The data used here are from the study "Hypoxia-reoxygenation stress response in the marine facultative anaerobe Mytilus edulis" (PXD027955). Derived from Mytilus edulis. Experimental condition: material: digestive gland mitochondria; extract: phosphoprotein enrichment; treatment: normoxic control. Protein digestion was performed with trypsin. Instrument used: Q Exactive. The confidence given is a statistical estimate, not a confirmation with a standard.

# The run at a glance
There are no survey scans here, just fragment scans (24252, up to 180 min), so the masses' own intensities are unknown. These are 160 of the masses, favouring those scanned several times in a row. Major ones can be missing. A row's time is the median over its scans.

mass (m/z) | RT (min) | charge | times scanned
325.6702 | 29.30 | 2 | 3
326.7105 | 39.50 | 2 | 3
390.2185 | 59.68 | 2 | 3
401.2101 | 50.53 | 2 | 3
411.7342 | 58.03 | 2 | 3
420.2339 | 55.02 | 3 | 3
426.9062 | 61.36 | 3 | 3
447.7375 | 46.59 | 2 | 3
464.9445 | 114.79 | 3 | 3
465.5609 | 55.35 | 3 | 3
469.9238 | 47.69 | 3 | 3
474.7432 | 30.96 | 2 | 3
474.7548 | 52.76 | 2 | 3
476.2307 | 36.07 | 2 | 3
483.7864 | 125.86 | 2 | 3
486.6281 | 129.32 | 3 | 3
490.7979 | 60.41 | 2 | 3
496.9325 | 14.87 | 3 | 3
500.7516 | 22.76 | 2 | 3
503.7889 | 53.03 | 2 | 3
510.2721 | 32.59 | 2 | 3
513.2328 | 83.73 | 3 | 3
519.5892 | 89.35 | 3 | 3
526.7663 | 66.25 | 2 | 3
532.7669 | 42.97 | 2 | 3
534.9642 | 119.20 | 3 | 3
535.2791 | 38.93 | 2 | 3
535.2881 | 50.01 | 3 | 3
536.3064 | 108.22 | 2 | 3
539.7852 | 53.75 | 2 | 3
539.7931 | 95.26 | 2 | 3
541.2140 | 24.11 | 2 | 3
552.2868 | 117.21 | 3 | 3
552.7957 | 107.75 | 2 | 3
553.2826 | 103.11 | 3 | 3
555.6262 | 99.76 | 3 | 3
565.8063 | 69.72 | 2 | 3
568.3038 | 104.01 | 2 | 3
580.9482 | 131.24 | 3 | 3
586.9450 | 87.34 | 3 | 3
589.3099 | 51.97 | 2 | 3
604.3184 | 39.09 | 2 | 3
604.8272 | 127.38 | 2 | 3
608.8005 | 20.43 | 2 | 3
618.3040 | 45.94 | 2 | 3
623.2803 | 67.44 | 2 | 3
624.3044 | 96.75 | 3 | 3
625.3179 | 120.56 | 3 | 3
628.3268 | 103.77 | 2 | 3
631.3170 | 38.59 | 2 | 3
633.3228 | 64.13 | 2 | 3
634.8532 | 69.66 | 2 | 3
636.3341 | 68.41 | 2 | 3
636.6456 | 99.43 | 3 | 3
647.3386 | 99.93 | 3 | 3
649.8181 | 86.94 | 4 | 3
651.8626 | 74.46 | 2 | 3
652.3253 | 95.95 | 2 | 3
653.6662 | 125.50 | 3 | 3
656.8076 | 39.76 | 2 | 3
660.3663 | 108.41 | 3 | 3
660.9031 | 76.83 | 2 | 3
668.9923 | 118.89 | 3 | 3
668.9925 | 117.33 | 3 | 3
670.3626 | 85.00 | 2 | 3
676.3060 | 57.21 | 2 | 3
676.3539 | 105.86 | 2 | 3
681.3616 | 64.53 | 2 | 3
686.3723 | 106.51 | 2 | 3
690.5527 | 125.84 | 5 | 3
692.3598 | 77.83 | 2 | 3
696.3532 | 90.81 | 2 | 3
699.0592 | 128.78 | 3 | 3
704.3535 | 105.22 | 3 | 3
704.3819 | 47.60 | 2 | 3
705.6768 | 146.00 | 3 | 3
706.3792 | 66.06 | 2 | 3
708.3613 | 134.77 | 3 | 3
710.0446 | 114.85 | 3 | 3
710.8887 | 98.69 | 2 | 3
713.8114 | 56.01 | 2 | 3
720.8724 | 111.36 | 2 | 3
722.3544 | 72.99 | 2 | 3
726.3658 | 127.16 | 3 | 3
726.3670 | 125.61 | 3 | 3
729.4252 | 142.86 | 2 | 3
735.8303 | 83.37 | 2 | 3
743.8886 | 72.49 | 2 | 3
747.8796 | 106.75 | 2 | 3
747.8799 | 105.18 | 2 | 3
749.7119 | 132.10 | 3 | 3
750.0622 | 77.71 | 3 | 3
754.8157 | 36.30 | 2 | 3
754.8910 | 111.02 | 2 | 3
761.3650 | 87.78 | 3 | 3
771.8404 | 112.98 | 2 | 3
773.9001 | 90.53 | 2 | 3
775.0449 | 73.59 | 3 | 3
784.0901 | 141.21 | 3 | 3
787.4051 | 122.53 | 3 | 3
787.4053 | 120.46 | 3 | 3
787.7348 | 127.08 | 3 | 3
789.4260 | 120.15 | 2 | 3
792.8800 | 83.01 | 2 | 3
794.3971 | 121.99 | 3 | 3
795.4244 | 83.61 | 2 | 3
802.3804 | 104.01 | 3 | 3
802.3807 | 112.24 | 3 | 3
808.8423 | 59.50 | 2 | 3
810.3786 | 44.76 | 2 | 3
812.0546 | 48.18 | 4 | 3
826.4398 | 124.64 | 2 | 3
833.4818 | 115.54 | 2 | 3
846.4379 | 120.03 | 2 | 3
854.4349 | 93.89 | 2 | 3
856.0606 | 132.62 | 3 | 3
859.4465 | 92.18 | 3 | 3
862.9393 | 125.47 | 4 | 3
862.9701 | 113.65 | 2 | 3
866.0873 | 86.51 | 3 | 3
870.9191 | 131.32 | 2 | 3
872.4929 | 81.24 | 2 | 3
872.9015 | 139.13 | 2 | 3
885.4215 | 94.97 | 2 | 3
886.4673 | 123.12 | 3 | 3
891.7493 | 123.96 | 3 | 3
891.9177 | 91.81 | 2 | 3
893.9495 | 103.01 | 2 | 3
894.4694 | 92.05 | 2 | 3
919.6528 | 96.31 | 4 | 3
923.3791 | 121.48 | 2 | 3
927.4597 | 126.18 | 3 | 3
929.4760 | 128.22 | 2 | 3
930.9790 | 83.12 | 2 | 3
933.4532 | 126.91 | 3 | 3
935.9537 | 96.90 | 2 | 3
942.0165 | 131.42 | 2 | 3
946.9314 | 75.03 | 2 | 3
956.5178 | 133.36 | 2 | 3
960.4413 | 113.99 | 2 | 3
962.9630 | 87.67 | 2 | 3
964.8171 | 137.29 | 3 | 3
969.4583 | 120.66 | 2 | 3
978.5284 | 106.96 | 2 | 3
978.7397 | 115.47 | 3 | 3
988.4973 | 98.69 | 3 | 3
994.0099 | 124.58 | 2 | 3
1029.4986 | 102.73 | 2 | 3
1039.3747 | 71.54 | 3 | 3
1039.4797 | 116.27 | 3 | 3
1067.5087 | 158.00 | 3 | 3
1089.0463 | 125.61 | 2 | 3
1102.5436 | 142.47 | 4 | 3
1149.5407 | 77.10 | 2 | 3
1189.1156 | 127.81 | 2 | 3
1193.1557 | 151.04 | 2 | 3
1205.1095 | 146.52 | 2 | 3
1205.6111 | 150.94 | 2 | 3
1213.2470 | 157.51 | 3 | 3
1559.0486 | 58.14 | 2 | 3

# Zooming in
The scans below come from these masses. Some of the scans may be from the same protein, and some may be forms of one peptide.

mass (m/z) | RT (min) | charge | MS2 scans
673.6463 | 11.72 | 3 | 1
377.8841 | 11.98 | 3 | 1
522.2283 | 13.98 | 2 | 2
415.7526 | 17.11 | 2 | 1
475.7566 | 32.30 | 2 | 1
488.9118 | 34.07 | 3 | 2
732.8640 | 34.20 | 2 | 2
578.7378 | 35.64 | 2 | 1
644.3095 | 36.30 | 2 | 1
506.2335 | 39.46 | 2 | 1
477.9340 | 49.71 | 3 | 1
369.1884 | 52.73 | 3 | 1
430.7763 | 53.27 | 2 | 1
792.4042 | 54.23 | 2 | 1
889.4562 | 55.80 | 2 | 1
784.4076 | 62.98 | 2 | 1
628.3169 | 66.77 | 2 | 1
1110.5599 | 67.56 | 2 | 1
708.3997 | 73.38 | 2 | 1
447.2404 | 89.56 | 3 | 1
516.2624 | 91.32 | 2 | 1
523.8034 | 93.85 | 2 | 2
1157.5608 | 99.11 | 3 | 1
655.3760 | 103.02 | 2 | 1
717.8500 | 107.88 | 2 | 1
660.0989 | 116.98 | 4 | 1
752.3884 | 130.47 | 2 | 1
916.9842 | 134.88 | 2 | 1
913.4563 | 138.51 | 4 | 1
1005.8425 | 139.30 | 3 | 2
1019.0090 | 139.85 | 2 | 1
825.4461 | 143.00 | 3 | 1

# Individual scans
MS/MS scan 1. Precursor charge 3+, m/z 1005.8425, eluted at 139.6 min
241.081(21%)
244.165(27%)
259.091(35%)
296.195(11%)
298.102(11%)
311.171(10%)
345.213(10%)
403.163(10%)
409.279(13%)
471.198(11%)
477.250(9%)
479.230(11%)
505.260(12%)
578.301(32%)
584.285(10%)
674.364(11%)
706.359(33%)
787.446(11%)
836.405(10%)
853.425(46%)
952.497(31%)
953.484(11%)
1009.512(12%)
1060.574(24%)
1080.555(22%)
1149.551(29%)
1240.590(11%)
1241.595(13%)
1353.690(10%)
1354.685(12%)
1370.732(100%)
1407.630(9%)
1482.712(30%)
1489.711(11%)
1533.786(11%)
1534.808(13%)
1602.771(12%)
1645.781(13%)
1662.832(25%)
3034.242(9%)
Top candidate: HNNLVQFVGAC(cam)LEYPNVC(cam)LLSE(me)VTPK [85%]
Protein: Guanylate cyclase (MEDL_20073, A0A8S3RGD5)
Fragment assignments: 244.17 (y2), 345.21 (y3), 674.36 (y6), 787.45 (y7), 1060.57 (y9), 1370.73 (y12), 1533.79 (y13), 1662.83 (y14), 479.23 (b4), 578.30 (b5), 706.36 (b6), 853.43 (b7), 952.50 (b8), 1009.51 (b9), 505.26 (b9^2), 1080.56 (b10), 1240.59 (b11), 1353.69 (b12), 1482.71 (b13), 1645.78 (b14), 836.41 (b7-NH3), 311.17 (int. PNV), 403.16 (int. C(cam)LE), 471.20 (int. PNVC(cam)), 584.29 (int. PNVC(cam)L), 1241.60 (b11 13C), 1354.69 (b12 13C)

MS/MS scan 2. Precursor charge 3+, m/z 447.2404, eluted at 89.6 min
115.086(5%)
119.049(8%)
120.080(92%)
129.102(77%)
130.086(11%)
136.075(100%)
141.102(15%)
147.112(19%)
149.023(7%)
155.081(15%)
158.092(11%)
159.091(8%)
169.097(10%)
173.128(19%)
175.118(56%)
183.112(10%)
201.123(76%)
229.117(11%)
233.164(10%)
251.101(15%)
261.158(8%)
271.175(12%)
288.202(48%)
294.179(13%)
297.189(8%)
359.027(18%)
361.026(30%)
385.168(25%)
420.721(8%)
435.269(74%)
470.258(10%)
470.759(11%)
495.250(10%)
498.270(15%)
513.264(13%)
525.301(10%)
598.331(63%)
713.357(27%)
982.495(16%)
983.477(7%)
Top candidate: DLKPATDYFLR picked at isotope +1 [99%]
Protein: Fibronectin type-III domain-containing protein 3A,Fibronectin type-III domain-containing protein 3a (MEDL_8284, A0A8S3QI16)
Fragment assignments: 175.12 (y1), 288.20 (y2), 435.27 (y3), 598.33 (y4), 713.36 (y5), 982.50 (y8), 229.12 (b2), 525.30 (b5), 158.09 (y1-NH3), 271.18 (y2-NH3), 201.12 (a2), 141.10 (int. PA-CO), 169.10 (int. PA), 233.16 (int. FL-CO), 261.16 (int. FL), 297.19 (int. KPA), 385.17 (int. PATD), 120.08 (F immonium), 136.08 (Y immonium)

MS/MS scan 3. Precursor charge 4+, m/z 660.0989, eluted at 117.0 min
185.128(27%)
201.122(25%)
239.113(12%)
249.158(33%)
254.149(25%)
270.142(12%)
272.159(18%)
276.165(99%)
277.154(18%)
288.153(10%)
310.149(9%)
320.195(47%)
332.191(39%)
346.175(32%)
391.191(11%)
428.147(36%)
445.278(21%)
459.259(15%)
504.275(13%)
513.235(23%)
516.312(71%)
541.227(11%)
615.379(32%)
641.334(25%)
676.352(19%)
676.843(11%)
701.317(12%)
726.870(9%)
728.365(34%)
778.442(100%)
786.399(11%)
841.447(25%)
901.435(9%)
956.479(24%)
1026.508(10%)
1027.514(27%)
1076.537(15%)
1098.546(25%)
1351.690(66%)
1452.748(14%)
Top candidate: IASLSLYDIAHTPGVAADLSHIDTR picked at isotope +1 [99%]
Protein: Malate dehydrogenase (MEDL_62809, A0A8S3V8F3)
Fragment assignments: 276.17 (y2), 391.19 (y3), 504.28 (y4), 641.33 (y5), 728.37 (y6), 841.45 (y7), 956.48 (y8), 1027.51 (y9), 1098.55 (y10), 1351.69 (y13), 676.35 (y13^2), 1452.75 (y14), 726.87 (y14^2), 1026.51 (y19^2), 185.13 (b2), 272.16 (b3), 786.40 (y15-H2O^2), 254.15 (b3-H2O), 201.12 (int. SL), 239.11 (int. HT), 249.16 (int. LY-CO), 270.14 (int. SLS-H2O), 277.15 (int. LY), 288.15 (int. SLS), 310.15 (int. AHT)

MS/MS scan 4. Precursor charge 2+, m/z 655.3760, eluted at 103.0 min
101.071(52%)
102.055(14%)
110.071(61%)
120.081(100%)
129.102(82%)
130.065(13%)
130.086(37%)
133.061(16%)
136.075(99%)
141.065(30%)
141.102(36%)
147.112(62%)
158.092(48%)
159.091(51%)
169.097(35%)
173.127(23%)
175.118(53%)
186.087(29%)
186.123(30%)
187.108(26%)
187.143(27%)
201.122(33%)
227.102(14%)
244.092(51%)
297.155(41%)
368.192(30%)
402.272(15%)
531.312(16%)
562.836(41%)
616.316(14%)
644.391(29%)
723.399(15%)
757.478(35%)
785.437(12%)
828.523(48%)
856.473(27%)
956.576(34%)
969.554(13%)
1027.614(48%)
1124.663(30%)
Top candidate: NAPAQAILEAALK [99%]
Protein: Diacylglycerol kinase (MEDL_54357, A0A8S3UFB3)
Fragment assignments: 147.11 (y1), 402.27 (y4), 531.31 (y5), 644.39 (y6), 757.48 (y7), 828.52 (y8), 956.58 (y9), 1027.61 (y10), 1124.66 (y11), 562.84 (y11^2), 186.09 (b2), 129.10 (y1-H2O), 130.09 (y1-NH3), 158.09 (a2), 297.16 (int. PAQ), 368.19 (int. APAQ), 101.07 (Q immonium), 102.06 (E immonium)

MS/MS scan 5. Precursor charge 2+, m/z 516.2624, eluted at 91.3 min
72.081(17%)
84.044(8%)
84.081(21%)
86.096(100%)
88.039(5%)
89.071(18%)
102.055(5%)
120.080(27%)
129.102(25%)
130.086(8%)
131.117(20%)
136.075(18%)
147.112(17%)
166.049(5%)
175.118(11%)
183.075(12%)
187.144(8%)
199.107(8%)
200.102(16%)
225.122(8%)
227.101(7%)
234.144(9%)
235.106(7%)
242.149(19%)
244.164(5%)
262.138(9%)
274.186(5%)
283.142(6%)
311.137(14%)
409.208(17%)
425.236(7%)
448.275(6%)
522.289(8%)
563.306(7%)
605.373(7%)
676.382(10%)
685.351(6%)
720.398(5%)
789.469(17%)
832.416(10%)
Top candidate: AQFYIFDK [99%]
Protein: Insulin-like growth factor 2 mRNA-binding protein 1,Insulin-like growth factor 2 mRNA-binding protein 2 (MEDL_51694, A0A8S3U0E0)
Fragment assignments: 147.11 (y1), 262.14 (y2), 409.21 (y3), 522.29 (y4), 685.35 (y5), 832.42 (y6), 200.10 (b2), 129.10 (y1-H2O), 130.09 (y1-NH3), 183.08 (b2-NH3), 283.14 (int. FY-CO), 311.14 (int. FY), 84.04 (Q-NH3 immonium), 84.08 (K-NH3 immonium), 86.10 (L/I immonium), 88.04 (D immonium), 120.08 (F immonium), 136.08 (Y immonium)

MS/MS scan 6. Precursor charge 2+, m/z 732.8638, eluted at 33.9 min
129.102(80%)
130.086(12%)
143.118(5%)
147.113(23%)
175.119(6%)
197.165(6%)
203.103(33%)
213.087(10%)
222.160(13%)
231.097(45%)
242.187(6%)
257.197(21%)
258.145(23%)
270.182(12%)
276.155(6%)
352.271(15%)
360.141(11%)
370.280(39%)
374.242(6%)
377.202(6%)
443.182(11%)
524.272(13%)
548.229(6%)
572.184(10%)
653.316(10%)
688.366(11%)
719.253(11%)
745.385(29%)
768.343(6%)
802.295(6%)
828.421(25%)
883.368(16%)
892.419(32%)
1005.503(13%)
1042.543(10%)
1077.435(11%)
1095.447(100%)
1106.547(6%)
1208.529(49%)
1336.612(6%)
Top candidate: KKLPDDDEFTEK [99%]
Protein: Guanylate cyclase (MEDL_20073, A0A8S3RGD5)
Fragment assignments: 147.11 (y1), 276.16 (y2), 377.20 (y3), 524.27 (y4), 653.32 (y5), 768.34 (y6), 883.37 (y7), 1095.45 (y9), 548.23 (y9^2), 1208.53 (y10), 1336.61 (y11), 257.20 (b2), 370.28 (b3), 129.10 (y1-H2O), 130.09 (y1-NH3), 258.15 (y2-H2O), 1077.44 (y9-H2O), 352.27 (b3-H2O), 203.10 (int. TE-CO), 213.09 (int. PD), 231.10 (int. TE), 242.19 (int. KL), 572.18 (int. PDDDE), 719.25 (int. PDDDEF)

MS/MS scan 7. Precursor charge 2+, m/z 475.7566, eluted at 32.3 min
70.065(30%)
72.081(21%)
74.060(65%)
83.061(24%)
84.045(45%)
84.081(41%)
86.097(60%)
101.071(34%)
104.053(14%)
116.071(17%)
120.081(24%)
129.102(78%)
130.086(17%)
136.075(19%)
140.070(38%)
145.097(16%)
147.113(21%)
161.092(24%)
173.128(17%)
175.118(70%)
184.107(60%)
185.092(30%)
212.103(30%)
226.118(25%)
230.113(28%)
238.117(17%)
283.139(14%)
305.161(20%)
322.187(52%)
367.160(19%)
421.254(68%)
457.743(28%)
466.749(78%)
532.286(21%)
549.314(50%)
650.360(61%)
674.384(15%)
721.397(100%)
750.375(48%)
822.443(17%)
Top candidate: QTATQVFR [99%]
Protein: 60S ribosomal protein L7a (MEDL_62980, A0A8S3V1V0)
Fragment assignments: 175.12 (y1), 322.19 (y2), 421.25 (y3), 549.31 (y4), 650.36 (y5), 721.40 (y6), 822.44 (y7), 230.11 (b2), 305.16 (y2-NH3), 532.29 (y4-NH3), 212.10 (b2-H2O), 283.14 (b3-H2O), 101.07 (a1), 466.75 (parent-H2O^2), 72.08 (V immonium), 74.06 (T immonium), 84.05 (Q-NH3 immonium), 120.08 (F immonium)

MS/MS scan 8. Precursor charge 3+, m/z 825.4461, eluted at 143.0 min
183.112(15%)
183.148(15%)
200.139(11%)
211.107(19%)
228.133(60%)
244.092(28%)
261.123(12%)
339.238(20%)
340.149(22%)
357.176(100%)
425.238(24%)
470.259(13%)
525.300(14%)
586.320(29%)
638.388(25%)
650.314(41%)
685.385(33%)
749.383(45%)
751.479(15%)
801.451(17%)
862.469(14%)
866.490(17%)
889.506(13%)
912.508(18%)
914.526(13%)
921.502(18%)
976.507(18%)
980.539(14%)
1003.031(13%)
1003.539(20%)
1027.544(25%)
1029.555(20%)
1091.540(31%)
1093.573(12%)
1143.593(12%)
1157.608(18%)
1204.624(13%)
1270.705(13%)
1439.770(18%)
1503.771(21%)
Top candidate: LNEIYPIKGELIDNLVNM(ox)LEK [99%]
Protein: Guanylate cyclase (MEDL_20073, A0A8S3RGD5)
Fragment assignments: 650.31 (y5), 749.38 (y6), 862.47 (y7), 976.51 (y8), 1091.54 (y9), 1204.62 (y10), 1503.77 (y13), 921.50 (y16^2), 1003.03 (y17^2), 228.13 (b2), 357.18 (b3), 470.26 (b4), 1157.61 (b10), 1270.71 (b11), 586.32 (y5-CH4SO), 685.39 (y6-CH4SO), 1027.54 (y9-CH4SO), 1439.77 (y13-CH4SO), 889.51 (y16-CH4SO^2), 912.51 (y16-H2O^2), 211.11 (b2-NH3), 340.15 (b3-NH3), 200.14 (a2), 244.09 (int. NE), 261.12 (int. YP), 339.24 (int. PIK), 525.30 (int. PIKGE), 638.39 (int. PIKGEL), 1003.54 (y17^2 13C)

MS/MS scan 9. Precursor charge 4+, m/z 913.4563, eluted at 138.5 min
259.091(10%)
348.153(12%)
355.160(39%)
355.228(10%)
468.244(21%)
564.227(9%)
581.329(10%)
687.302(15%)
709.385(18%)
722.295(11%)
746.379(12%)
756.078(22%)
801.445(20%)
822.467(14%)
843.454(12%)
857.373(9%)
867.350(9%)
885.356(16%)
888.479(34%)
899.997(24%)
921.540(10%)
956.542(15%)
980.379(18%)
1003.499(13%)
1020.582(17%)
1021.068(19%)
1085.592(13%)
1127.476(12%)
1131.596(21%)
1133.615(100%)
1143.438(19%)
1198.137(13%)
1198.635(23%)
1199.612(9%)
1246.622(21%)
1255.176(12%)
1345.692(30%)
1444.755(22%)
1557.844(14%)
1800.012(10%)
Top candidate: EEPYSSETGYLEPEQILQLVVDKDSPTAGEAKK [99%]
Protein: Guanylate cyclase (MEDL_20073, A0A8S3RGD5)
Fragment assignments: 801.45 (y8), 888.48 (y9), 1003.50 (y10), 1131.60 (y11), 1246.62 (y12), 1345.69 (y13), 1444.76 (y14), 1557.84 (y15), 843.45 (y16^2), 900.00 (y17^2), 956.54 (y18^2), 1133.62 (y21^2), 756.08 (y21^3), 1198.14 (y22^2), 259.09 (b2), 980.38 (b9), 1143.44 (b10), 348.15 (int. PYS), 355.16 (int. PEQ), 468.24 (int. PEQI), 564.23 (int. PYSSE), 581.33 (int. PEQIL), 709.39 (int. PEQILQ), 1198.64 (y22^2 13C)

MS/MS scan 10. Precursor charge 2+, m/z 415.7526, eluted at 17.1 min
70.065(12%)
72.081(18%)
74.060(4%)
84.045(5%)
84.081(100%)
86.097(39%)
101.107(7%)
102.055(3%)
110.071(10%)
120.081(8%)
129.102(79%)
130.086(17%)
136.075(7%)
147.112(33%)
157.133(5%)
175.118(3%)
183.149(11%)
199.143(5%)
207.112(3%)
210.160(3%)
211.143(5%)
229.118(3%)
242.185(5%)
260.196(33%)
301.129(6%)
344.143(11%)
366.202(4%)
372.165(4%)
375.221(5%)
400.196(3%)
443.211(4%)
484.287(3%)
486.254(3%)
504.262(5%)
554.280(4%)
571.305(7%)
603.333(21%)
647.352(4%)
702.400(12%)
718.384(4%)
Top candidate: KVVEDLK [99%]
Protein: Guanylate cyclase (MEDL_20073, A0A8S3RGD5)
Fragment assignments: 147.11 (y1), 260.20 (y2), 375.22 (y3), 504.26 (y4), 603.33 (y5), 702.40 (y6), 571.31 (b5), 129.10 (y1-H2O), 130.09 (y1-NH3), 242.19 (y2-H2O), 486.25 (y4-H2O), 210.16 (b2-H2O), 211.14 (b2-NH3), 554.28 (b5-NH3), 101.11 (a1), 199.14 (int. VV), 229.12 (int. VE), 344.14 (int. VED), 443.21 (int. VVED), 72.08 (V immonium), 84.05 (E-H2O immonium), 84.08 (K-NH3 immonium), 86.10 (L/I immonium), 102.06 (E immonium)

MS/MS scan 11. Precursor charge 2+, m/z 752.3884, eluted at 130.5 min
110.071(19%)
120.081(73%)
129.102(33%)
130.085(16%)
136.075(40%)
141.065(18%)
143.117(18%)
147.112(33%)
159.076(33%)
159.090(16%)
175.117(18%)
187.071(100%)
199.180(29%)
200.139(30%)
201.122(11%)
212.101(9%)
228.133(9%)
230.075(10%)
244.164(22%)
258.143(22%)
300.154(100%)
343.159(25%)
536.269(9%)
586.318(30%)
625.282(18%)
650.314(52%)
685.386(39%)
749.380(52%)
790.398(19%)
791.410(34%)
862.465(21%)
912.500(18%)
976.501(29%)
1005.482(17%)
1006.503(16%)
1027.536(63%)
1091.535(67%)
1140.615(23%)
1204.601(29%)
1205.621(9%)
Compared with scan 8, the neutral mass is about 970.55 Da lighter. Shared peaks include scan 8's y5, y6, y7, y8, y9 and y10. Shifted by that mass: that scan's b11 to 300.15 (b3 here).
Top candidate: GELIDNLVNM(ox)LEK [99%]
Protein: Guanylate cyclase (MEDL_20073, A0A8S3RGD5)
Fragment assignments: 147.11 (y1), 536.27 (y4), 650.31 (y5), 749.38 (y6), 862.47 (y7), 976.50 (y8), 1091.54 (y9), 1204.60 (y10), 187.07 (b2), 300.15 (b3), 129.10 (y1-H2O), 130.09 (y1-NH3), 258.14 (y2-H2O), 586.32 (y5-CH4SO), 685.39 (y6-CH4SO), 1027.54 (y9-CH4SO), 1140.62 (y10-CH4SO), 625.28 (b6-NH3), 159.08 (a2), 200.14 (int. NL-CO), 228.13 (int. NL), 230.08 (int. DN), 343.16 (int. IDN)

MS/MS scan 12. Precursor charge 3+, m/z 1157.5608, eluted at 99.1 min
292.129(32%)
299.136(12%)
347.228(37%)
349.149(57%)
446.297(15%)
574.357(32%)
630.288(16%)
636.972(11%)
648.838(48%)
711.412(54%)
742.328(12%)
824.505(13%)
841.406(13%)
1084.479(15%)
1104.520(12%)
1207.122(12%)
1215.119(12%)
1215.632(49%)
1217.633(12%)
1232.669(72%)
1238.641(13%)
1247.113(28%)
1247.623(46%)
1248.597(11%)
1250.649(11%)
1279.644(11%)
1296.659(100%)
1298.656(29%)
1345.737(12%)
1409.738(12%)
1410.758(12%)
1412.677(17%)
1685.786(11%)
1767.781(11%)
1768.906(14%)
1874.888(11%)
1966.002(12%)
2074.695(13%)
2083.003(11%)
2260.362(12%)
Top candidate: GQYQGLSQDPNSLSN(deam)LDQDLPNNM(ox)IHQVSIK [45%]; or GQYQGLSQDPNSLSNLDQDLPNNM(ox)IHQVSIK picked at isotope +1 [25%]; or GQYQGLSQDPNSLSNLDQ(deam)DLPNNM(ox)IHQVSIK [10%]; or GQYQGLSQDPN(deam)SLSNLDQDLPNNM(ox)IHQVSIK [10%]
Deamidation and a 13C precursor both add about 1 Da.
Protein: HUGT (MEDL_14390, A0A8S3QZG6)
Fragment assignments, assuming the first: 347.23 (y3), 446.30 (y4), 574.36 (y5), 711.41 (y6), 824.51 (y7), 1296.66 (y11), 648.84 (y11^2), 1409.74 (y12), 2083.00 (y18), 1247.62 (y22^2), 1412.68 (y25^2), 349.15 (b3), 1232.67 (y11-CH4SO), 1279.64 (y11-NH3), 630.29 (b6-NH3), 1685.79 (b16-H2O), 292.13 (int. QY), 299.14 (int. PNS)

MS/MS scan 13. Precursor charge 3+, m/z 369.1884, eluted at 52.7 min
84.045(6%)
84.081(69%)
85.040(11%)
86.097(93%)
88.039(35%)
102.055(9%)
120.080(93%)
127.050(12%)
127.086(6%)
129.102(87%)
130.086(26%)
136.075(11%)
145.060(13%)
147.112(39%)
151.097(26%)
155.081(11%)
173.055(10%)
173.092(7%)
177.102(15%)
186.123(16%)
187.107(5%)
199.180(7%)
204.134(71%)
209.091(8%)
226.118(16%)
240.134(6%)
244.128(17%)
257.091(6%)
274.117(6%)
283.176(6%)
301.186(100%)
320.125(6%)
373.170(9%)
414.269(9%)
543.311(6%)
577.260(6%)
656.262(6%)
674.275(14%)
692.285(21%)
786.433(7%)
Top candidate: DGFDKELPGK [99%]
Protein: Guanylate cyclase (MEDL_20073, A0A8S3RGD5)
Fragment assignments: 147.11 (y1), 204.13 (y2), 301.19 (y3), 151.10 (y3^2), 414.27 (y4), 543.31 (y5), 786.43 (y7), 173.06 (b2), 320.13 (b3), 692.29 (b6), 129.10 (y1-H2O), 130.09 (y1-NH3), 186.12 (y2-H2O), 187.11 (y2-NH3), 283.18 (y3-H2O), 674.28 (b6-H2O), 88.04 (a1), 145.06 (a2), 127.09 (int. PG-CO), 155.08 (int. PG), 244.13 (int. DK), 373.17 (int. DKE), 84.05 (E-H2O immonium), 84.08 (K-NH3 immonium), 86.10 (L/I immonium), 102.06 (E immonium), 120.08 (F immonium)

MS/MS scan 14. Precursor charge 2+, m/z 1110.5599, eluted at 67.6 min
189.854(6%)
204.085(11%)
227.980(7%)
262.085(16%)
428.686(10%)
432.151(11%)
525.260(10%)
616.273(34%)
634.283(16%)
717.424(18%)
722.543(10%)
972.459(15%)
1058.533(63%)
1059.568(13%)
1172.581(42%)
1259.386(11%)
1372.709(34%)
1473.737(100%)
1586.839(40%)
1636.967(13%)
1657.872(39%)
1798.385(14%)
Top candidate: TC(cam)TSLAITTVNPEDKSQLNK [90%]
Protein: 60S ribosomal protein L7a (MEDL_62980, A0A8S3V1V0)
Fragment assignments: 717.42 (y6), 1058.53 (y9), 1172.58 (y10), 1372.71 (y12), 1473.74 (y13), 1586.84 (y14), 1657.87 (y15), 262.09 (b2), 634.28 (b6), 432.15 (b4-H2O), 616.27 (b6-H2O)

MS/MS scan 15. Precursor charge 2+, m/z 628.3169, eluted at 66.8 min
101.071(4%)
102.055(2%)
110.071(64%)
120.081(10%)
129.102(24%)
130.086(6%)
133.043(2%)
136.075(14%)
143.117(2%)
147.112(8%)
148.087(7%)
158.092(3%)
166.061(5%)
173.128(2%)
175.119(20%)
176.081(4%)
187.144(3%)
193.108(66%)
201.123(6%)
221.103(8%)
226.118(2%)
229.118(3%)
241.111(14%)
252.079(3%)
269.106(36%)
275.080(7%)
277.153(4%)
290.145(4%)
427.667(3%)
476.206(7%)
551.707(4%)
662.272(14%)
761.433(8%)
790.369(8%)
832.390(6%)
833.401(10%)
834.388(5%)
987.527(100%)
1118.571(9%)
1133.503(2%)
Top candidate: HMPETMLQLR [90%]
Protein: Guanylate cyclase (MEDL_20073, A0A8S3RGD5)
Fragment assignments: 175.12 (y1), 761.43 (y6), 987.53 (y8), 1118.57 (y9), 269.11 (b2), 158.09 (y1-NH3), 476.21 (b8-NH3^2), 241.11 (a2), 101.07 (Q immonium), 102.06 (E immonium), 110.07 (H immonium)

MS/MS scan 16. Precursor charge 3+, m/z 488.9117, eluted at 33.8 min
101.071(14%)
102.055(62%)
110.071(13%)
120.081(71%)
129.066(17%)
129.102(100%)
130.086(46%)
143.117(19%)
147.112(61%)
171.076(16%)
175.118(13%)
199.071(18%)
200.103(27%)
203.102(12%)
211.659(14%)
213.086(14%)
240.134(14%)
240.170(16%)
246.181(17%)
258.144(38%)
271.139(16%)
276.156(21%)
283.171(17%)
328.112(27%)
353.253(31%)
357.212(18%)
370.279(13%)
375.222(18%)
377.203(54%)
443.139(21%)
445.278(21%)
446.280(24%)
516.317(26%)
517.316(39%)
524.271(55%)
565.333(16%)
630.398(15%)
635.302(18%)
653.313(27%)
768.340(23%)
Same neutral mass as scan 6, at another charge and at about the same time. Shared peaks include scan 6's b3, y1, y2, y3, y4, y5 and y6.
Top candidate: KKLPDDDEFTEK [99%]
Protein: Guanylate cyclase (MEDL_20073, A0A8S3RGD5)
Fragment assignments: 147.11 (y1), 276.16 (y2), 377.20 (y3), 524.27 (y4), 653.31 (y5), 768.34 (y6), 129.10 (b2^2), 370.28 (b3), 130.09 (y1-NH3), 258.14 (y2-H2O), 635.30 (y5-H2O), 240.17 (b2-NH3), 353.25 (b3-NH3), 565.33 (b5-NH3), 283.17 (b5-NH3^2), 213.09 (int. PD), 328.11 (int. PDD), 443.14 (int. PDDD), 102.06 (E immonium), 120.08 (F immonium)

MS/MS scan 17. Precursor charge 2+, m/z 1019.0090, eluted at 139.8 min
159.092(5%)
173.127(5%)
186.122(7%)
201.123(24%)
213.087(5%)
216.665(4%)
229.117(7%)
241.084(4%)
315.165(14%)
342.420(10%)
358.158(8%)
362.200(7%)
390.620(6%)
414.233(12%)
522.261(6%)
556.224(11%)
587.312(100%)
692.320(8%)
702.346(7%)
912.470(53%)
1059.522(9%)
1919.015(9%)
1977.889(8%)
Top candidate: SLNVFGSSWFPIDPQTNK [90%]
Protein: V-type proton ATPase subunit a (MEDL_23326, A0A8S3RQW7)
Fragment assignments: 362.20 (y3), 587.31 (y5), 702.35 (y6), 912.47 (y8), 201.12 (b2), 315.17 (b3), 414.23 (b4), 173.13 (a2), 213.09 (int. DP), 229.12 (int. ID), 159.09 (W immonium)

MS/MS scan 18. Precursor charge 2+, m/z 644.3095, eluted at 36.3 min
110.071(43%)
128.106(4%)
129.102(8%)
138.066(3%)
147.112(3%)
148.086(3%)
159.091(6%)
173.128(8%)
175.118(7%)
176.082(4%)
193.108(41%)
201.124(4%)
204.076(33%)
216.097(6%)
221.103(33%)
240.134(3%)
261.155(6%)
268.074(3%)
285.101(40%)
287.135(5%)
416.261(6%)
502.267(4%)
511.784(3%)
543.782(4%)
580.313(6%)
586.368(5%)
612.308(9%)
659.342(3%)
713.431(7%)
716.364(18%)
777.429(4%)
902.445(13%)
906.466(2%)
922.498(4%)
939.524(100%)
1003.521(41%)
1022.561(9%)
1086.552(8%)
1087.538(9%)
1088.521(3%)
Top candidate: HM(ox)PETM(ox)LQLR [90%]
Protein: Guanylate cyclase (MEDL_20073, A0A8S3RGD5)
Fragment assignments: 175.12 (y1), 416.26 (y3), 777.43 (y6), 906.47 (y7), 1003.52 (y8), 502.27 (y8^2), 285.10 (b2), 713.43 (y6-CH4SO), 939.52 (y8-CH4SO), 1086.55 (y9-CH4SO), 221.10 (b2-CH4SO), 612.31 (parent-CH4SO^2), 110.07 (H immonium)

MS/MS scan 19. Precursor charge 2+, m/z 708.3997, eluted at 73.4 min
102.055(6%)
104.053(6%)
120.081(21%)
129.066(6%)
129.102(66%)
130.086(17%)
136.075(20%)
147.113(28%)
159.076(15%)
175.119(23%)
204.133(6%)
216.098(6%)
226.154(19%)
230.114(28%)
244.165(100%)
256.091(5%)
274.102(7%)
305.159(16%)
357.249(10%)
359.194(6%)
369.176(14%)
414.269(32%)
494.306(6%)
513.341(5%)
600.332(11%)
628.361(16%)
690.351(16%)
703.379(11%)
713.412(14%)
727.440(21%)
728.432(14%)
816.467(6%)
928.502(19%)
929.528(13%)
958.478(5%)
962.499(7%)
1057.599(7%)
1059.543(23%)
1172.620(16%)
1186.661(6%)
Top candidate: KTEQLISQMLPK [99%]
Protein: Guanylate cyclase (MEDL_20073, A0A8S3RGD5)
Fragment assignments: 147.11 (y1), 244.17 (y2), 357.25 (y3), 703.38 (y6), 816.47 (y7), 1057.60 (y9), 1186.66 (y10), 359.19 (b3), 600.33 (b5), 713.41 (b6), 928.50 (b8), 1059.54 (b9), 1172.62 (b10), 129.10 (y1-H2O), 130.09 (y1-NH3), 226.15 (y2-H2O), 216.10 (int. SQ), 102.06 (E immonium), 104.05 (M immonium)

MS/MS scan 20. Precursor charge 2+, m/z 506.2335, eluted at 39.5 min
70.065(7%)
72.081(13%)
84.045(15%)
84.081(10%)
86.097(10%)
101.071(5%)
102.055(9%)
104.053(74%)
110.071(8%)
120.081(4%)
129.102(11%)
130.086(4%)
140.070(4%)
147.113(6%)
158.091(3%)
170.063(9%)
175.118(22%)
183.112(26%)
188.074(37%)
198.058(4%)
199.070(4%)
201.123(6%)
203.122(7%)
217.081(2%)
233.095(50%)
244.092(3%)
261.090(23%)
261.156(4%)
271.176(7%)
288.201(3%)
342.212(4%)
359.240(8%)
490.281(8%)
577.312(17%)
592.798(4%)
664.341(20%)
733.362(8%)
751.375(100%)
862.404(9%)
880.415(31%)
Top candidate: MESSSMALR [99%]
Protein: Guanylate cyclase (MEDL_20073, A0A8S3RGD5)
Fragment assignments: 175.12 (y1), 288.20 (y2), 359.24 (y3), 490.28 (y4), 577.31 (y5), 664.34 (y6), 751.38 (y7), 880.42 (y8), 261.09 (b2), 158.09 (y1-NH3), 271.18 (y2-NH3), 342.21 (y3-NH3), 733.36 (y7-H2O), 862.40 (y8-H2O), 233.10 (a2), 199.07 (int. ES-H2O), 217.08 (int. ES), 84.05 (E-H2O immonium), 86.10 (L/I immonium), 102.06 (E immonium), 104.05 (M immonium)

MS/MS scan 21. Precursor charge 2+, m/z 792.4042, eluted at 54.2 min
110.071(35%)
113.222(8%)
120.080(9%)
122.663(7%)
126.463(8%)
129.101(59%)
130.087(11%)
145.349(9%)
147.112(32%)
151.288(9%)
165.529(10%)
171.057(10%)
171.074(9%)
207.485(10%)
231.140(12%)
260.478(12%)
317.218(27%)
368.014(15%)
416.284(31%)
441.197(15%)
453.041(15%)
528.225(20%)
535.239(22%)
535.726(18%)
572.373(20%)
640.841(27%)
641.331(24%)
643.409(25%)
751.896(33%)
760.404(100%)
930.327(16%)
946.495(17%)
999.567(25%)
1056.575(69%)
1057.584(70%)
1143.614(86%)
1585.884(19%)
Top candidate: VGM(ox)HSGPC(cam)VAGVVGLK [99%]
Protein: Guanylate cyclase (MEDL_20073, A0A8S3RGD5)
Fragment assignments: 147.11 (y1), 317.22 (y3), 416.28 (y4), 572.37 (y6), 643.41 (y7), 999.57 (y10), 1056.58 (y11), 1143.61 (y12), 640.84 (y13^2), 441.20 (b4), 528.23 (b5), 535.24 (b11^2), 130.09 (y1-NH3), 129.10 (a2), 760.40 (parent-CH4SO^2), 110.07 (H immonium), 1057.58 (y11 13C)

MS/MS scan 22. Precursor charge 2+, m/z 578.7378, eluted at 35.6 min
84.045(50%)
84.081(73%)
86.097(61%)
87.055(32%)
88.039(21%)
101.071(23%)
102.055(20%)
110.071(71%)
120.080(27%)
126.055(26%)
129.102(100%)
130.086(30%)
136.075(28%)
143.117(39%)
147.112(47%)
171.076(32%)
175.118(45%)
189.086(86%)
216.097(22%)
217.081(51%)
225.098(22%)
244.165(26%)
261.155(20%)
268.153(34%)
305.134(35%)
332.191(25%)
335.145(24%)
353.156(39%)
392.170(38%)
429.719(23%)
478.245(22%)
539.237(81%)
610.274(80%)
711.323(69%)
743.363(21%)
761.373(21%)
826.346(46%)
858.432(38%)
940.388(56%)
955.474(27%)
Top candidate: SENDTAFGC(cam)R [99%]
Protein: COL4A3BP (MEDL_54566, A0A8S3UES1)
Fragment assignments: 175.12 (y1), 335.15 (y2), 392.17 (y3), 539.24 (y4), 610.27 (y5), 711.32 (y6), 826.35 (y7), 940.39 (y8), 217.08 (b2), 189.09 (a2), 84.05 (E-H2O immonium), 87.06 (N immonium), 88.04 (D immonium), 102.06 (E immonium), 120.08 (F immonium)
Likely co-fragmented peptide: HSQPISQPPDVTNNAK (3+), giving 147.11 (y1), 225.10 (b2), 332.19 (y3), 353.16 (b3), 761.37 (y7), 858.43 (y8)

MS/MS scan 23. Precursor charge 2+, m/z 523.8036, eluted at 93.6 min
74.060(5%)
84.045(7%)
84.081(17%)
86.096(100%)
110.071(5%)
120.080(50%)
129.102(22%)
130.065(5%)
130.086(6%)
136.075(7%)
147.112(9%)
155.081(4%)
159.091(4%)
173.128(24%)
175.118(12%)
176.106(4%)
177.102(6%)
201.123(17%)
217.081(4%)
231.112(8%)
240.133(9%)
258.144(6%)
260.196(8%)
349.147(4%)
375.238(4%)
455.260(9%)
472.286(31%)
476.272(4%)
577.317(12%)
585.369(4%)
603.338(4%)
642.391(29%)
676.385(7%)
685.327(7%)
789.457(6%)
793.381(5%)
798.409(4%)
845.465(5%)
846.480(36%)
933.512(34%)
Top candidate: ISGFGLPSLR [99%]
Protein: Guanylate cyclase (MEDL_20073, A0A8S3RGD5)
Fragment assignments: 175.12 (y1), 472.29 (y4), 585.37 (y5), 642.39 (y6), 789.46 (y7), 846.48 (y8), 933.51 (y9), 201.12 (b2), 258.14 (b3), 455.26 (y4-NH3), 240.13 (b3-H2O), 173.13 (a2), 349.15 (int. SGFG), 86.10 (L/I immonium), 120.08 (F immonium)

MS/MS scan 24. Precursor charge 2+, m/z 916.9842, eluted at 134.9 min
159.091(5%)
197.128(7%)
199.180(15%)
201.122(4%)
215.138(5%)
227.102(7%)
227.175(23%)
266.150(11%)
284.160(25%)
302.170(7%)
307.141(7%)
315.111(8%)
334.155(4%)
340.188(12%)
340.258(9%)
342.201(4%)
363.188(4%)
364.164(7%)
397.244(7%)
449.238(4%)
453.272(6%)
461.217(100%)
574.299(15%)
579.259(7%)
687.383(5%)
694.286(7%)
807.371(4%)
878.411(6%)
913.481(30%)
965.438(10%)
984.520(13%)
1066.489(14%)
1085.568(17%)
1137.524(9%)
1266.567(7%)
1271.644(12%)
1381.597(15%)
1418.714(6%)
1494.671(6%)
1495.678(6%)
Top candidate: LTSLFWTAPELLPGC(cam)K [99%]
Protein: Guanylate cyclase (MEDL_20073, A0A8S3RGD5)
Fragment assignments: 307.14 (y2), 364.16 (y3), 461.22 (y4), 574.30 (y5), 687.38 (y6), 913.48 (y8), 984.52 (y9), 1085.57 (y10), 1271.64 (y11), 1418.71 (y12), 215.14 (b2), 302.17 (b3), 197.13 (b2-H2O), 284.16 (b3-H2O), 397.24 (b4-H2O), 199.18 (int. LL-CO), 201.12 (int. SL), 227.10 (int. PE), 227.18 (int. LL), 315.11 (int. PGC(cam)), 334.16 (int. FW), 340.19 (int. PEL), 449.24 (int. TSLF), 453.27 (int. PELL), 159.09 (W immonium)

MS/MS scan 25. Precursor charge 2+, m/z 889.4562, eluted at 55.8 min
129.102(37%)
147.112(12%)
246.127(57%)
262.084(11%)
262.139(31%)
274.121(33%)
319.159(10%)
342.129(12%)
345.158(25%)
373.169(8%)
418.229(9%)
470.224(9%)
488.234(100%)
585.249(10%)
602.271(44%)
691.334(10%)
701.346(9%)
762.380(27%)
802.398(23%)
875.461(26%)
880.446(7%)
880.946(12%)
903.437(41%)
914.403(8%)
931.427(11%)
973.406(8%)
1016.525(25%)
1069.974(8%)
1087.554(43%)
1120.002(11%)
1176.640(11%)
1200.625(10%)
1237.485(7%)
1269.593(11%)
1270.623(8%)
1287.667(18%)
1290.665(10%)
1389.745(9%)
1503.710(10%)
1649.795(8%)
Top candidate: KTC(cam)TSLAITTVNPEDK [99%]
Protein: 60S ribosomal protein L7a (MEDL_62980, A0A8S3V1V0)
Fragment assignments: 147.11 (y1), 262.14 (y2), 488.23 (y4), 602.27 (y5), 701.35 (y6), 802.40 (y7), 903.44 (y8), 1016.53 (y9), 1087.55 (y10), 1200.63 (y11), 1287.67 (y12), 1649.80 (y15), 691.33 (b6), 762.38 (b7), 875.46 (b8), 1176.64 (b11), 1290.67 (b12), 129.10 (y1-H2O), 373.17 (y3-H2O), 470.22 (y4-H2O), 585.25 (y5-NH3), 1270.62 (y12-NH3), 880.45 (parent-H2O^2), 880.95 (parent-NH3^2), 262.08 (int. TC(cam)), 342.13 (int. PED)

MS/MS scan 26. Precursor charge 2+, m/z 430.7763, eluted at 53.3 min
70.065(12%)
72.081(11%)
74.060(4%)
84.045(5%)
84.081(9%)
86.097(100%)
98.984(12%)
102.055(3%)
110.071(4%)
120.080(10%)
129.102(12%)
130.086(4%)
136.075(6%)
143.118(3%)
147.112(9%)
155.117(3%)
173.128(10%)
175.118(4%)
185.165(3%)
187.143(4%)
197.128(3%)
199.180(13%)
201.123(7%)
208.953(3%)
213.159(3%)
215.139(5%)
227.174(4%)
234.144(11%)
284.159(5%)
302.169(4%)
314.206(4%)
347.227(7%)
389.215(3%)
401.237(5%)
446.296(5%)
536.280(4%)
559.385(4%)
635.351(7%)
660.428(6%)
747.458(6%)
Top candidate: LSTLVISK [99%]
Protein: NPTN (MEDL_8792, A0A8S3QEV1)
Fragment assignments: 147.11 (y1), 234.14 (y2), 347.23 (y3), 446.30 (y4), 559.39 (y5), 660.43 (y6), 747.46 (y7), 201.12 (b2), 302.17 (b3), 129.10 (y1-H2O), 130.09 (y1-NH3), 215.14 (y4-NH3^2), 284.16 (b3-H2O), 173.13 (a2), 185.17 (int. LV-CO), 213.16 (int. LV), 314.21 (int. TLV), 401.24 (int. STLV), 72.08 (V immonium), 74.06 (T immonium), 84.08 (K-NH3 immonium), 86.10 (L/I immonium)

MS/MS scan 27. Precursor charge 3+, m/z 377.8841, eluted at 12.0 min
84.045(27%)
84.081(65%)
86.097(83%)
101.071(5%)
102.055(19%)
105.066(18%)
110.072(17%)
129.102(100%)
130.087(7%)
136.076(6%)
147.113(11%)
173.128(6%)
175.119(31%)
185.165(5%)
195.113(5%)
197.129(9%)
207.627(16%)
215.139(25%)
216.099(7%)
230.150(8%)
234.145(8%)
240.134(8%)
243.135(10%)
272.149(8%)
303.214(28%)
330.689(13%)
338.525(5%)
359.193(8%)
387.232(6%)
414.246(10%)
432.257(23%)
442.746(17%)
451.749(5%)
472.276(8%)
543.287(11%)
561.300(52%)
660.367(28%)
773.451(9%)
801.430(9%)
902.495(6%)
Top candidate: TKELVEEKR [99%]
Protein: Guanylate cyclase (MEDL_20073, A0A8S3RGD5)
Fragment assignments: 175.12 (y1), 303.21 (y2), 432.26 (y3), 561.30 (y4), 660.37 (y5), 330.69 (y5^2), 773.45 (y6), 387.23 (y6^2), 902.50 (y7), 451.75 (y7^2), 230.15 (b2), 359.19 (b3), 472.28 (b4), 414.25 (y3-H2O), 207.63 (y3-H2O^2), 543.29 (y4-H2O), 272.15 (y4-H2O^2), 442.75 (y7-H2O^2), 215.14 (int. EL-CO), 243.14 (int. EL), 84.05 (E-H2O immonium), 84.08 (K-NH3 immonium), 86.10 (L/I immonium), 102.06 (E immonium)

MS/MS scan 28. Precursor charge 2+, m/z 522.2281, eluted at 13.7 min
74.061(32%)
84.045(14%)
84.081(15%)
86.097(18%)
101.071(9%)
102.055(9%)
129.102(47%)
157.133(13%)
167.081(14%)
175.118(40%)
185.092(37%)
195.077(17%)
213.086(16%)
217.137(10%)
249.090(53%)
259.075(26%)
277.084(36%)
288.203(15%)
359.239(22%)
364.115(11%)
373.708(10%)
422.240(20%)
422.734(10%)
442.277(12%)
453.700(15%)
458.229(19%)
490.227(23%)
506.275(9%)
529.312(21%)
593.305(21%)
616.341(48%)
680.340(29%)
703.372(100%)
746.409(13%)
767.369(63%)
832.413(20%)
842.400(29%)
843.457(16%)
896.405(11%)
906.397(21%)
Against scan 20, this peptide measures about 31.99 Da heavier. Shared peaks include that scan's y1, y2 and y3.
Top candidate: M(ox)ESSSM(ox)ALR [99%]
Protein: Guanylate cyclase (MEDL_20073, A0A8S3RGD5)
Fragment assignments: 175.12 (y1), 288.20 (y2), 359.24 (y3), 506.28 (y4), 593.31 (y5), 680.34 (y6), 767.37 (y7), 896.41 (y8), 277.08 (b2), 364.12 (b3), 442.28 (y4-CH4SO), 616.34 (y6-CH4SO), 703.37 (y7-CH4SO), 832.41 (y8-CH4SO), 213.09 (b2-CH4SO), 259.08 (b2-H2O), 249.09 (a2), 490.23 (parent-CH4SO^2), 84.05 (E-H2O immonium), 86.10 (L/I immonium), 102.06 (E immonium)

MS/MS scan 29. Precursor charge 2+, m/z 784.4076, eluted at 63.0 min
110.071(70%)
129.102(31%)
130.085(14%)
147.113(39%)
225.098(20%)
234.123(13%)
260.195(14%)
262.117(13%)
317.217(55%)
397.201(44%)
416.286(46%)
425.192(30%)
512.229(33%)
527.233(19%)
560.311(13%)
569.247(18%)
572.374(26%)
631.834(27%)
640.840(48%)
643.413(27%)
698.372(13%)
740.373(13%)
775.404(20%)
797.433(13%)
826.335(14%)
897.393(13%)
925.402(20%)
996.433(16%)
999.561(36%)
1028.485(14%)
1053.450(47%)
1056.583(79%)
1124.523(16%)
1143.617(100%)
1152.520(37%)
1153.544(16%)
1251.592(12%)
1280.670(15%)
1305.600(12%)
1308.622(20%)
Relative to scan 21, this peptide measures about 15.99 Da lighter. Shared peaks include scan 21's y3, y4, y6, y7, y10, y11, y12 and y13^2. Moved by the same mass, divided by the ion's charge: that scan's b4 to 425.19, b5 to 512.23, b11^2 to 527.23.
Top candidate: VGMHSGPC(cam)VAGVVGLK [99%]
Protein: Guanylate cyclase (MEDL_20073, A0A8S3RGD5)
Fragment assignments: 147.11 (y1), 260.20 (y2), 317.22 (y3), 416.29 (y4), 572.37 (y6), 643.41 (y7), 999.56 (y10), 1056.58 (y11), 1143.62 (y12), 1280.67 (y13), 640.84 (y13^2), 425.19 (b4), 512.23 (b5), 569.25 (b6), 826.34 (b8), 925.40 (b9), 996.43 (b10), 1053.45 (b11), 527.23 (b11^2), 1152.52 (b12), 1251.59 (b13), 1308.62 (b14), 130.09 (y1-NH3), 631.83 (y13-H2O^2), 129.10 (a2), 397.20 (a4), 1124.52 (a12), 775.40 (parent-H2O^2), 225.10 (int. HS), 110.07 (H immonium)

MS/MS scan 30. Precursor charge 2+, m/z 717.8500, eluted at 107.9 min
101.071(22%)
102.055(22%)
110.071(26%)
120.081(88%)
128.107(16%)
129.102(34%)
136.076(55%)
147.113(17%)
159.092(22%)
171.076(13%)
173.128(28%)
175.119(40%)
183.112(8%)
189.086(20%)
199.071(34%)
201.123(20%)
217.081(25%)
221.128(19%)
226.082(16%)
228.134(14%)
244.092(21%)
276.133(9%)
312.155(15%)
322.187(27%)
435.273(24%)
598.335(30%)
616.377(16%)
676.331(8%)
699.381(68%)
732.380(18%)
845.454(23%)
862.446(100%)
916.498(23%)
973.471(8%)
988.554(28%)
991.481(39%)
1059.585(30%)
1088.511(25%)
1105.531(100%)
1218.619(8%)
Top candidate: ESINEYTYLFR [99%]
Protein: PIK3AP1 (MEDL_35201, A0A8S3SNU5)
Fragment assignments: 175.12 (y1), 322.19 (y2), 435.27 (y3), 598.34 (y4), 699.38 (y5), 862.45 (y6), 991.48 (y7), 1105.53 (y8), 1218.62 (y9), 217.08 (b2), 973.47 (y7-H2O), 1088.51 (y8-NH3), 199.07 (b2-H2O), 312.16 (b3-H2O), 102.06 (a1), 189.09 (a2), 173.13 (int. SI-CO), 183.11 (int. SI-H2O), 201.12 (int. SI), 226.08 (int. NE-H2O), 228.13 (int. IN), 244.09 (int. NE), 120.08 (F immonium), 136.08 (Y immonium)

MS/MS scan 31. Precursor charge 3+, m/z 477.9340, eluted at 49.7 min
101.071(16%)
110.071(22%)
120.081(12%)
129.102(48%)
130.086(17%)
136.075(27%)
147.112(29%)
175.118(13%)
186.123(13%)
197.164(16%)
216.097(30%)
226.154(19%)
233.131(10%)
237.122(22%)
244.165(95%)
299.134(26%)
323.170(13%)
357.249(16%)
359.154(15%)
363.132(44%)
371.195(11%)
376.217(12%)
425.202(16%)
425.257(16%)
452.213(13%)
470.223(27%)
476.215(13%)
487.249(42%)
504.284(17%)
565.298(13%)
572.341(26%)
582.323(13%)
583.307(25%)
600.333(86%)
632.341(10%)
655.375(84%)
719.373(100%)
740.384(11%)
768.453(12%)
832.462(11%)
Against scan 19, this peptide measures about 16.00 Da heavier. Shared peaks include scan 19's b5, y1, y2 and y3. Moved by the same mass: scan 19's y6 to 719.37, y7 to 832.46.
Top candidate: KTEQLISQM(ox)LPK [99%]
Protein: Guanylate cyclase (MEDL_20073, A0A8S3RGD5)
Fragment assignments: 147.11 (y1), 244.17 (y2), 357.25 (y3), 504.28 (y4), 632.34 (y5), 719.37 (y6), 832.46 (y7), 487.25 (b4), 600.33 (b5), 129.10 (y1-H2O), 130.09 (y1-NH3), 226.15 (y2-H2O), 655.38 (y6-CH4SO), 768.45 (y7-CH4SO), 470.22 (b4-NH3), 582.32 (b5-H2O), 583.31 (b5-NH3), 572.34 (a5), 216.10 (int. SQ), 359.15 (int. TEQ), 363.13 (int. SQM(ox)), 476.22 (int. ISQM(ox)), 101.07 (Q immonium)

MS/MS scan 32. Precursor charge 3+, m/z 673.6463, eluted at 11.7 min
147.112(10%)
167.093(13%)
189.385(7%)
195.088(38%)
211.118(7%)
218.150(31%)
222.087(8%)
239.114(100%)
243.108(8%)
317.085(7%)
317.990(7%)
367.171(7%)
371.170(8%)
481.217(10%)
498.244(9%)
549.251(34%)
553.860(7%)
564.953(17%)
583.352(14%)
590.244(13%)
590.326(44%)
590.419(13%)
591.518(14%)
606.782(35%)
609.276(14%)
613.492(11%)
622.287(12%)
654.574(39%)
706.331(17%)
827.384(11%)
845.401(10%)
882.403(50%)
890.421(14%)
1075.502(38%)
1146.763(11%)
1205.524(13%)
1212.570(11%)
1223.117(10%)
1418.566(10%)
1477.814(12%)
Top candidate: THQNQPTHGQNQVSDEAK [99%]
Protein: Max-like protein X (MEDL_66782, A0A8S3VGE6)
Fragment assignments: 147.11 (y1), 218.15 (y2), 549.25 (y5), 890.42 (y8), 1075.50 (y10), 1212.57 (y11), 606.78 (y11^2), 239.11 (b2), 367.17 (b3), 481.22 (b4), 609.28 (b5), 706.33 (b6), 622.29 (b11^2), 882.40 (y16-NH3^2), 211.12 (a2), 167.09 (int. HG-CO), 195.09 (int. HG), 243.11 (int. QN), 371.17 (int. QNQ)

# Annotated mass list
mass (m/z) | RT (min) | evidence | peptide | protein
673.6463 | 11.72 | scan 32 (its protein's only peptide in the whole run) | THQNQPTHGQNQVSDEAK | Max-like protein X (A0A8S3VGE6) (rests on one peptide)
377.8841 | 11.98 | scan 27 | TKELVEEKR | Guanylate cyclase (A0A8S3RGD5)
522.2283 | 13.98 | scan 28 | M(ox)ESSSM(ox)ALR | Guanylate cyclase (A0A8S3RGD5)
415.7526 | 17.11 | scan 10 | KVVEDLK | Guanylate cyclase (A0A8S3RGD5)
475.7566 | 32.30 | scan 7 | QTATQVFR | 60S ribosomal protein L7a (A0A8S3V1V0)
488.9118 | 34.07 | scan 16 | KKLPDDDEFTEK | Guanylate cyclase (A0A8S3RGD5)
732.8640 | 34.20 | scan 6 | KKLPDDDEFTEK | Guanylate cyclase (A0A8S3RGD5)
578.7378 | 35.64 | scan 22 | SENDTAFGC(cam)R | COL4A3BP (A0A8S3UES1)
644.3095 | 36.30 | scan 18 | HM(ox)PETM(ox)LQLR | Guanylate cyclase (A0A8S3RGD5)
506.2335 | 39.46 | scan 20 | MESSSMALR | Guanylate cyclase (A0A8S3RGD5)
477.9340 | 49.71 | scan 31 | KTEQLISQM(ox)LPK | Guanylate cyclase (A0A8S3RGD5)
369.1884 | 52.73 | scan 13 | DGFDKELPGK | Guanylate cyclase (A0A8S3RGD5)
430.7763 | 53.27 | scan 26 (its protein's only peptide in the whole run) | LSTLVISK | NPTN (A0A8S3QEV1) (rests on one peptide)
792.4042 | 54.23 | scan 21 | VGM(ox)HSGPC(cam)VAGVVGLK | Guanylate cyclase (A0A8S3RGD5)
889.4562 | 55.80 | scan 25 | KTC(cam)TSLAITTVNPEDK | 60S ribosomal protein L7a (A0A8S3V1V0)
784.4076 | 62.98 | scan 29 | VGMHSGPC(cam)VAGVVGLK | Guanylate cyclase (A0A8S3RGD5)
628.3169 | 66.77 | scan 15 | HMPETMLQLR | Guanylate cyclase (A0A8S3RGD5)
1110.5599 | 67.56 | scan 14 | TC(cam)TSLAITTVNPEDKSQLNK | 60S ribosomal protein L7a (A0A8S3V1V0)
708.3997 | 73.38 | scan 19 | KTEQLISQMLPK | Guanylate cyclase (A0A8S3RGD5)
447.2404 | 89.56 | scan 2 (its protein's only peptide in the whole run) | DLKPATDYFLR picked at isotope +1 | Fibronectin type-III domain-containing protein 3A,Fibronectin type-III domain-containing protein 3a (A0A8S3QI16) (rests on one peptide)
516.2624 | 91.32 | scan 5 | AQFYIFDK | Insulin-like growth factor 2 mRNA-binding protein 1,Insulin-like growth factor 2 mRNA-binding protein 2 (A0A8S3U0E0)
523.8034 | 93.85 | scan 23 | ISGFGLPSLR | Guanylate cyclase (A0A8S3RGD5)
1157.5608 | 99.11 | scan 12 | GQYQGLSQDPNSLSN(deam)LDQDLPNNM(ox)IHQVSIK (uncertain) | HUGT (A0A8S3QZG6)
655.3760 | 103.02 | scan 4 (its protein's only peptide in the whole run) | NAPAQAILEAALK | Diacylglycerol kinase (A0A8S3UFB3) (rests on one peptide)
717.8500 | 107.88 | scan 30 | ESINEYTYLFR | PIK3AP1 (A0A8S3SNU5)
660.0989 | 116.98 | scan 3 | IASLSLYDIAHTPGVAADLSHIDTR picked at isotope +1 | Malate dehydrogenase (A0A8S3V8F3)
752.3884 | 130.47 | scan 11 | GELIDNLVNM(ox)LEK | Guanylate cyclase (A0A8S3RGD5)
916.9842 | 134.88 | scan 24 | LTSLFWTAPELLPGC(cam)K | Guanylate cyclase (A0A8S3RGD5)
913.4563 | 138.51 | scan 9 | EEPYSSETGYLEPEQILQLVVDKDSPTAGEAKK | Guanylate cyclase (A0A8S3RGD5)
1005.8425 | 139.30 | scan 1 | HNNLVQFVGAC(cam)LEYPNVC(cam)LLSE(me)VTPK | Guanylate cyclase (A0A8S3RGD5)
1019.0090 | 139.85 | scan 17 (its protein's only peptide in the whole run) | SLNVFGSSWFPIDPQTNK | V-type proton ATPase subunit a (A0A8S3RQW7) (rests on one peptide)
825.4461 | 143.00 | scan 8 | LNEIYPIKGELIDNLVNM(ox)LEK | Guanylate cyclase (A0A8S3RGD5)

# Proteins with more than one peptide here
- Scans 1, 6, 8, 9, 10, 11, 13, 15, 16, 18, 19, 20, 21, 23, 24, 27, 28, 29 and 31: 14 peptides of Guanylate cyclase (MEDL_20073, A0A8S3RGD5). These scans cover residues 1118-1143, 1202-1211, 1217-1228, 1230-1245, 1273-1305, 1362-1382, 1395-1422, 1523-1548, 1565-1573 and 1615-1624 of its 1636 residues.
- Scans 7, 14 and 25: 3 peptides of 60S ribosomal protein L7a (MEDL_62980, A0A8S3V1V0). These scans cover residues 90-97 and 197-217 of its 266 residues.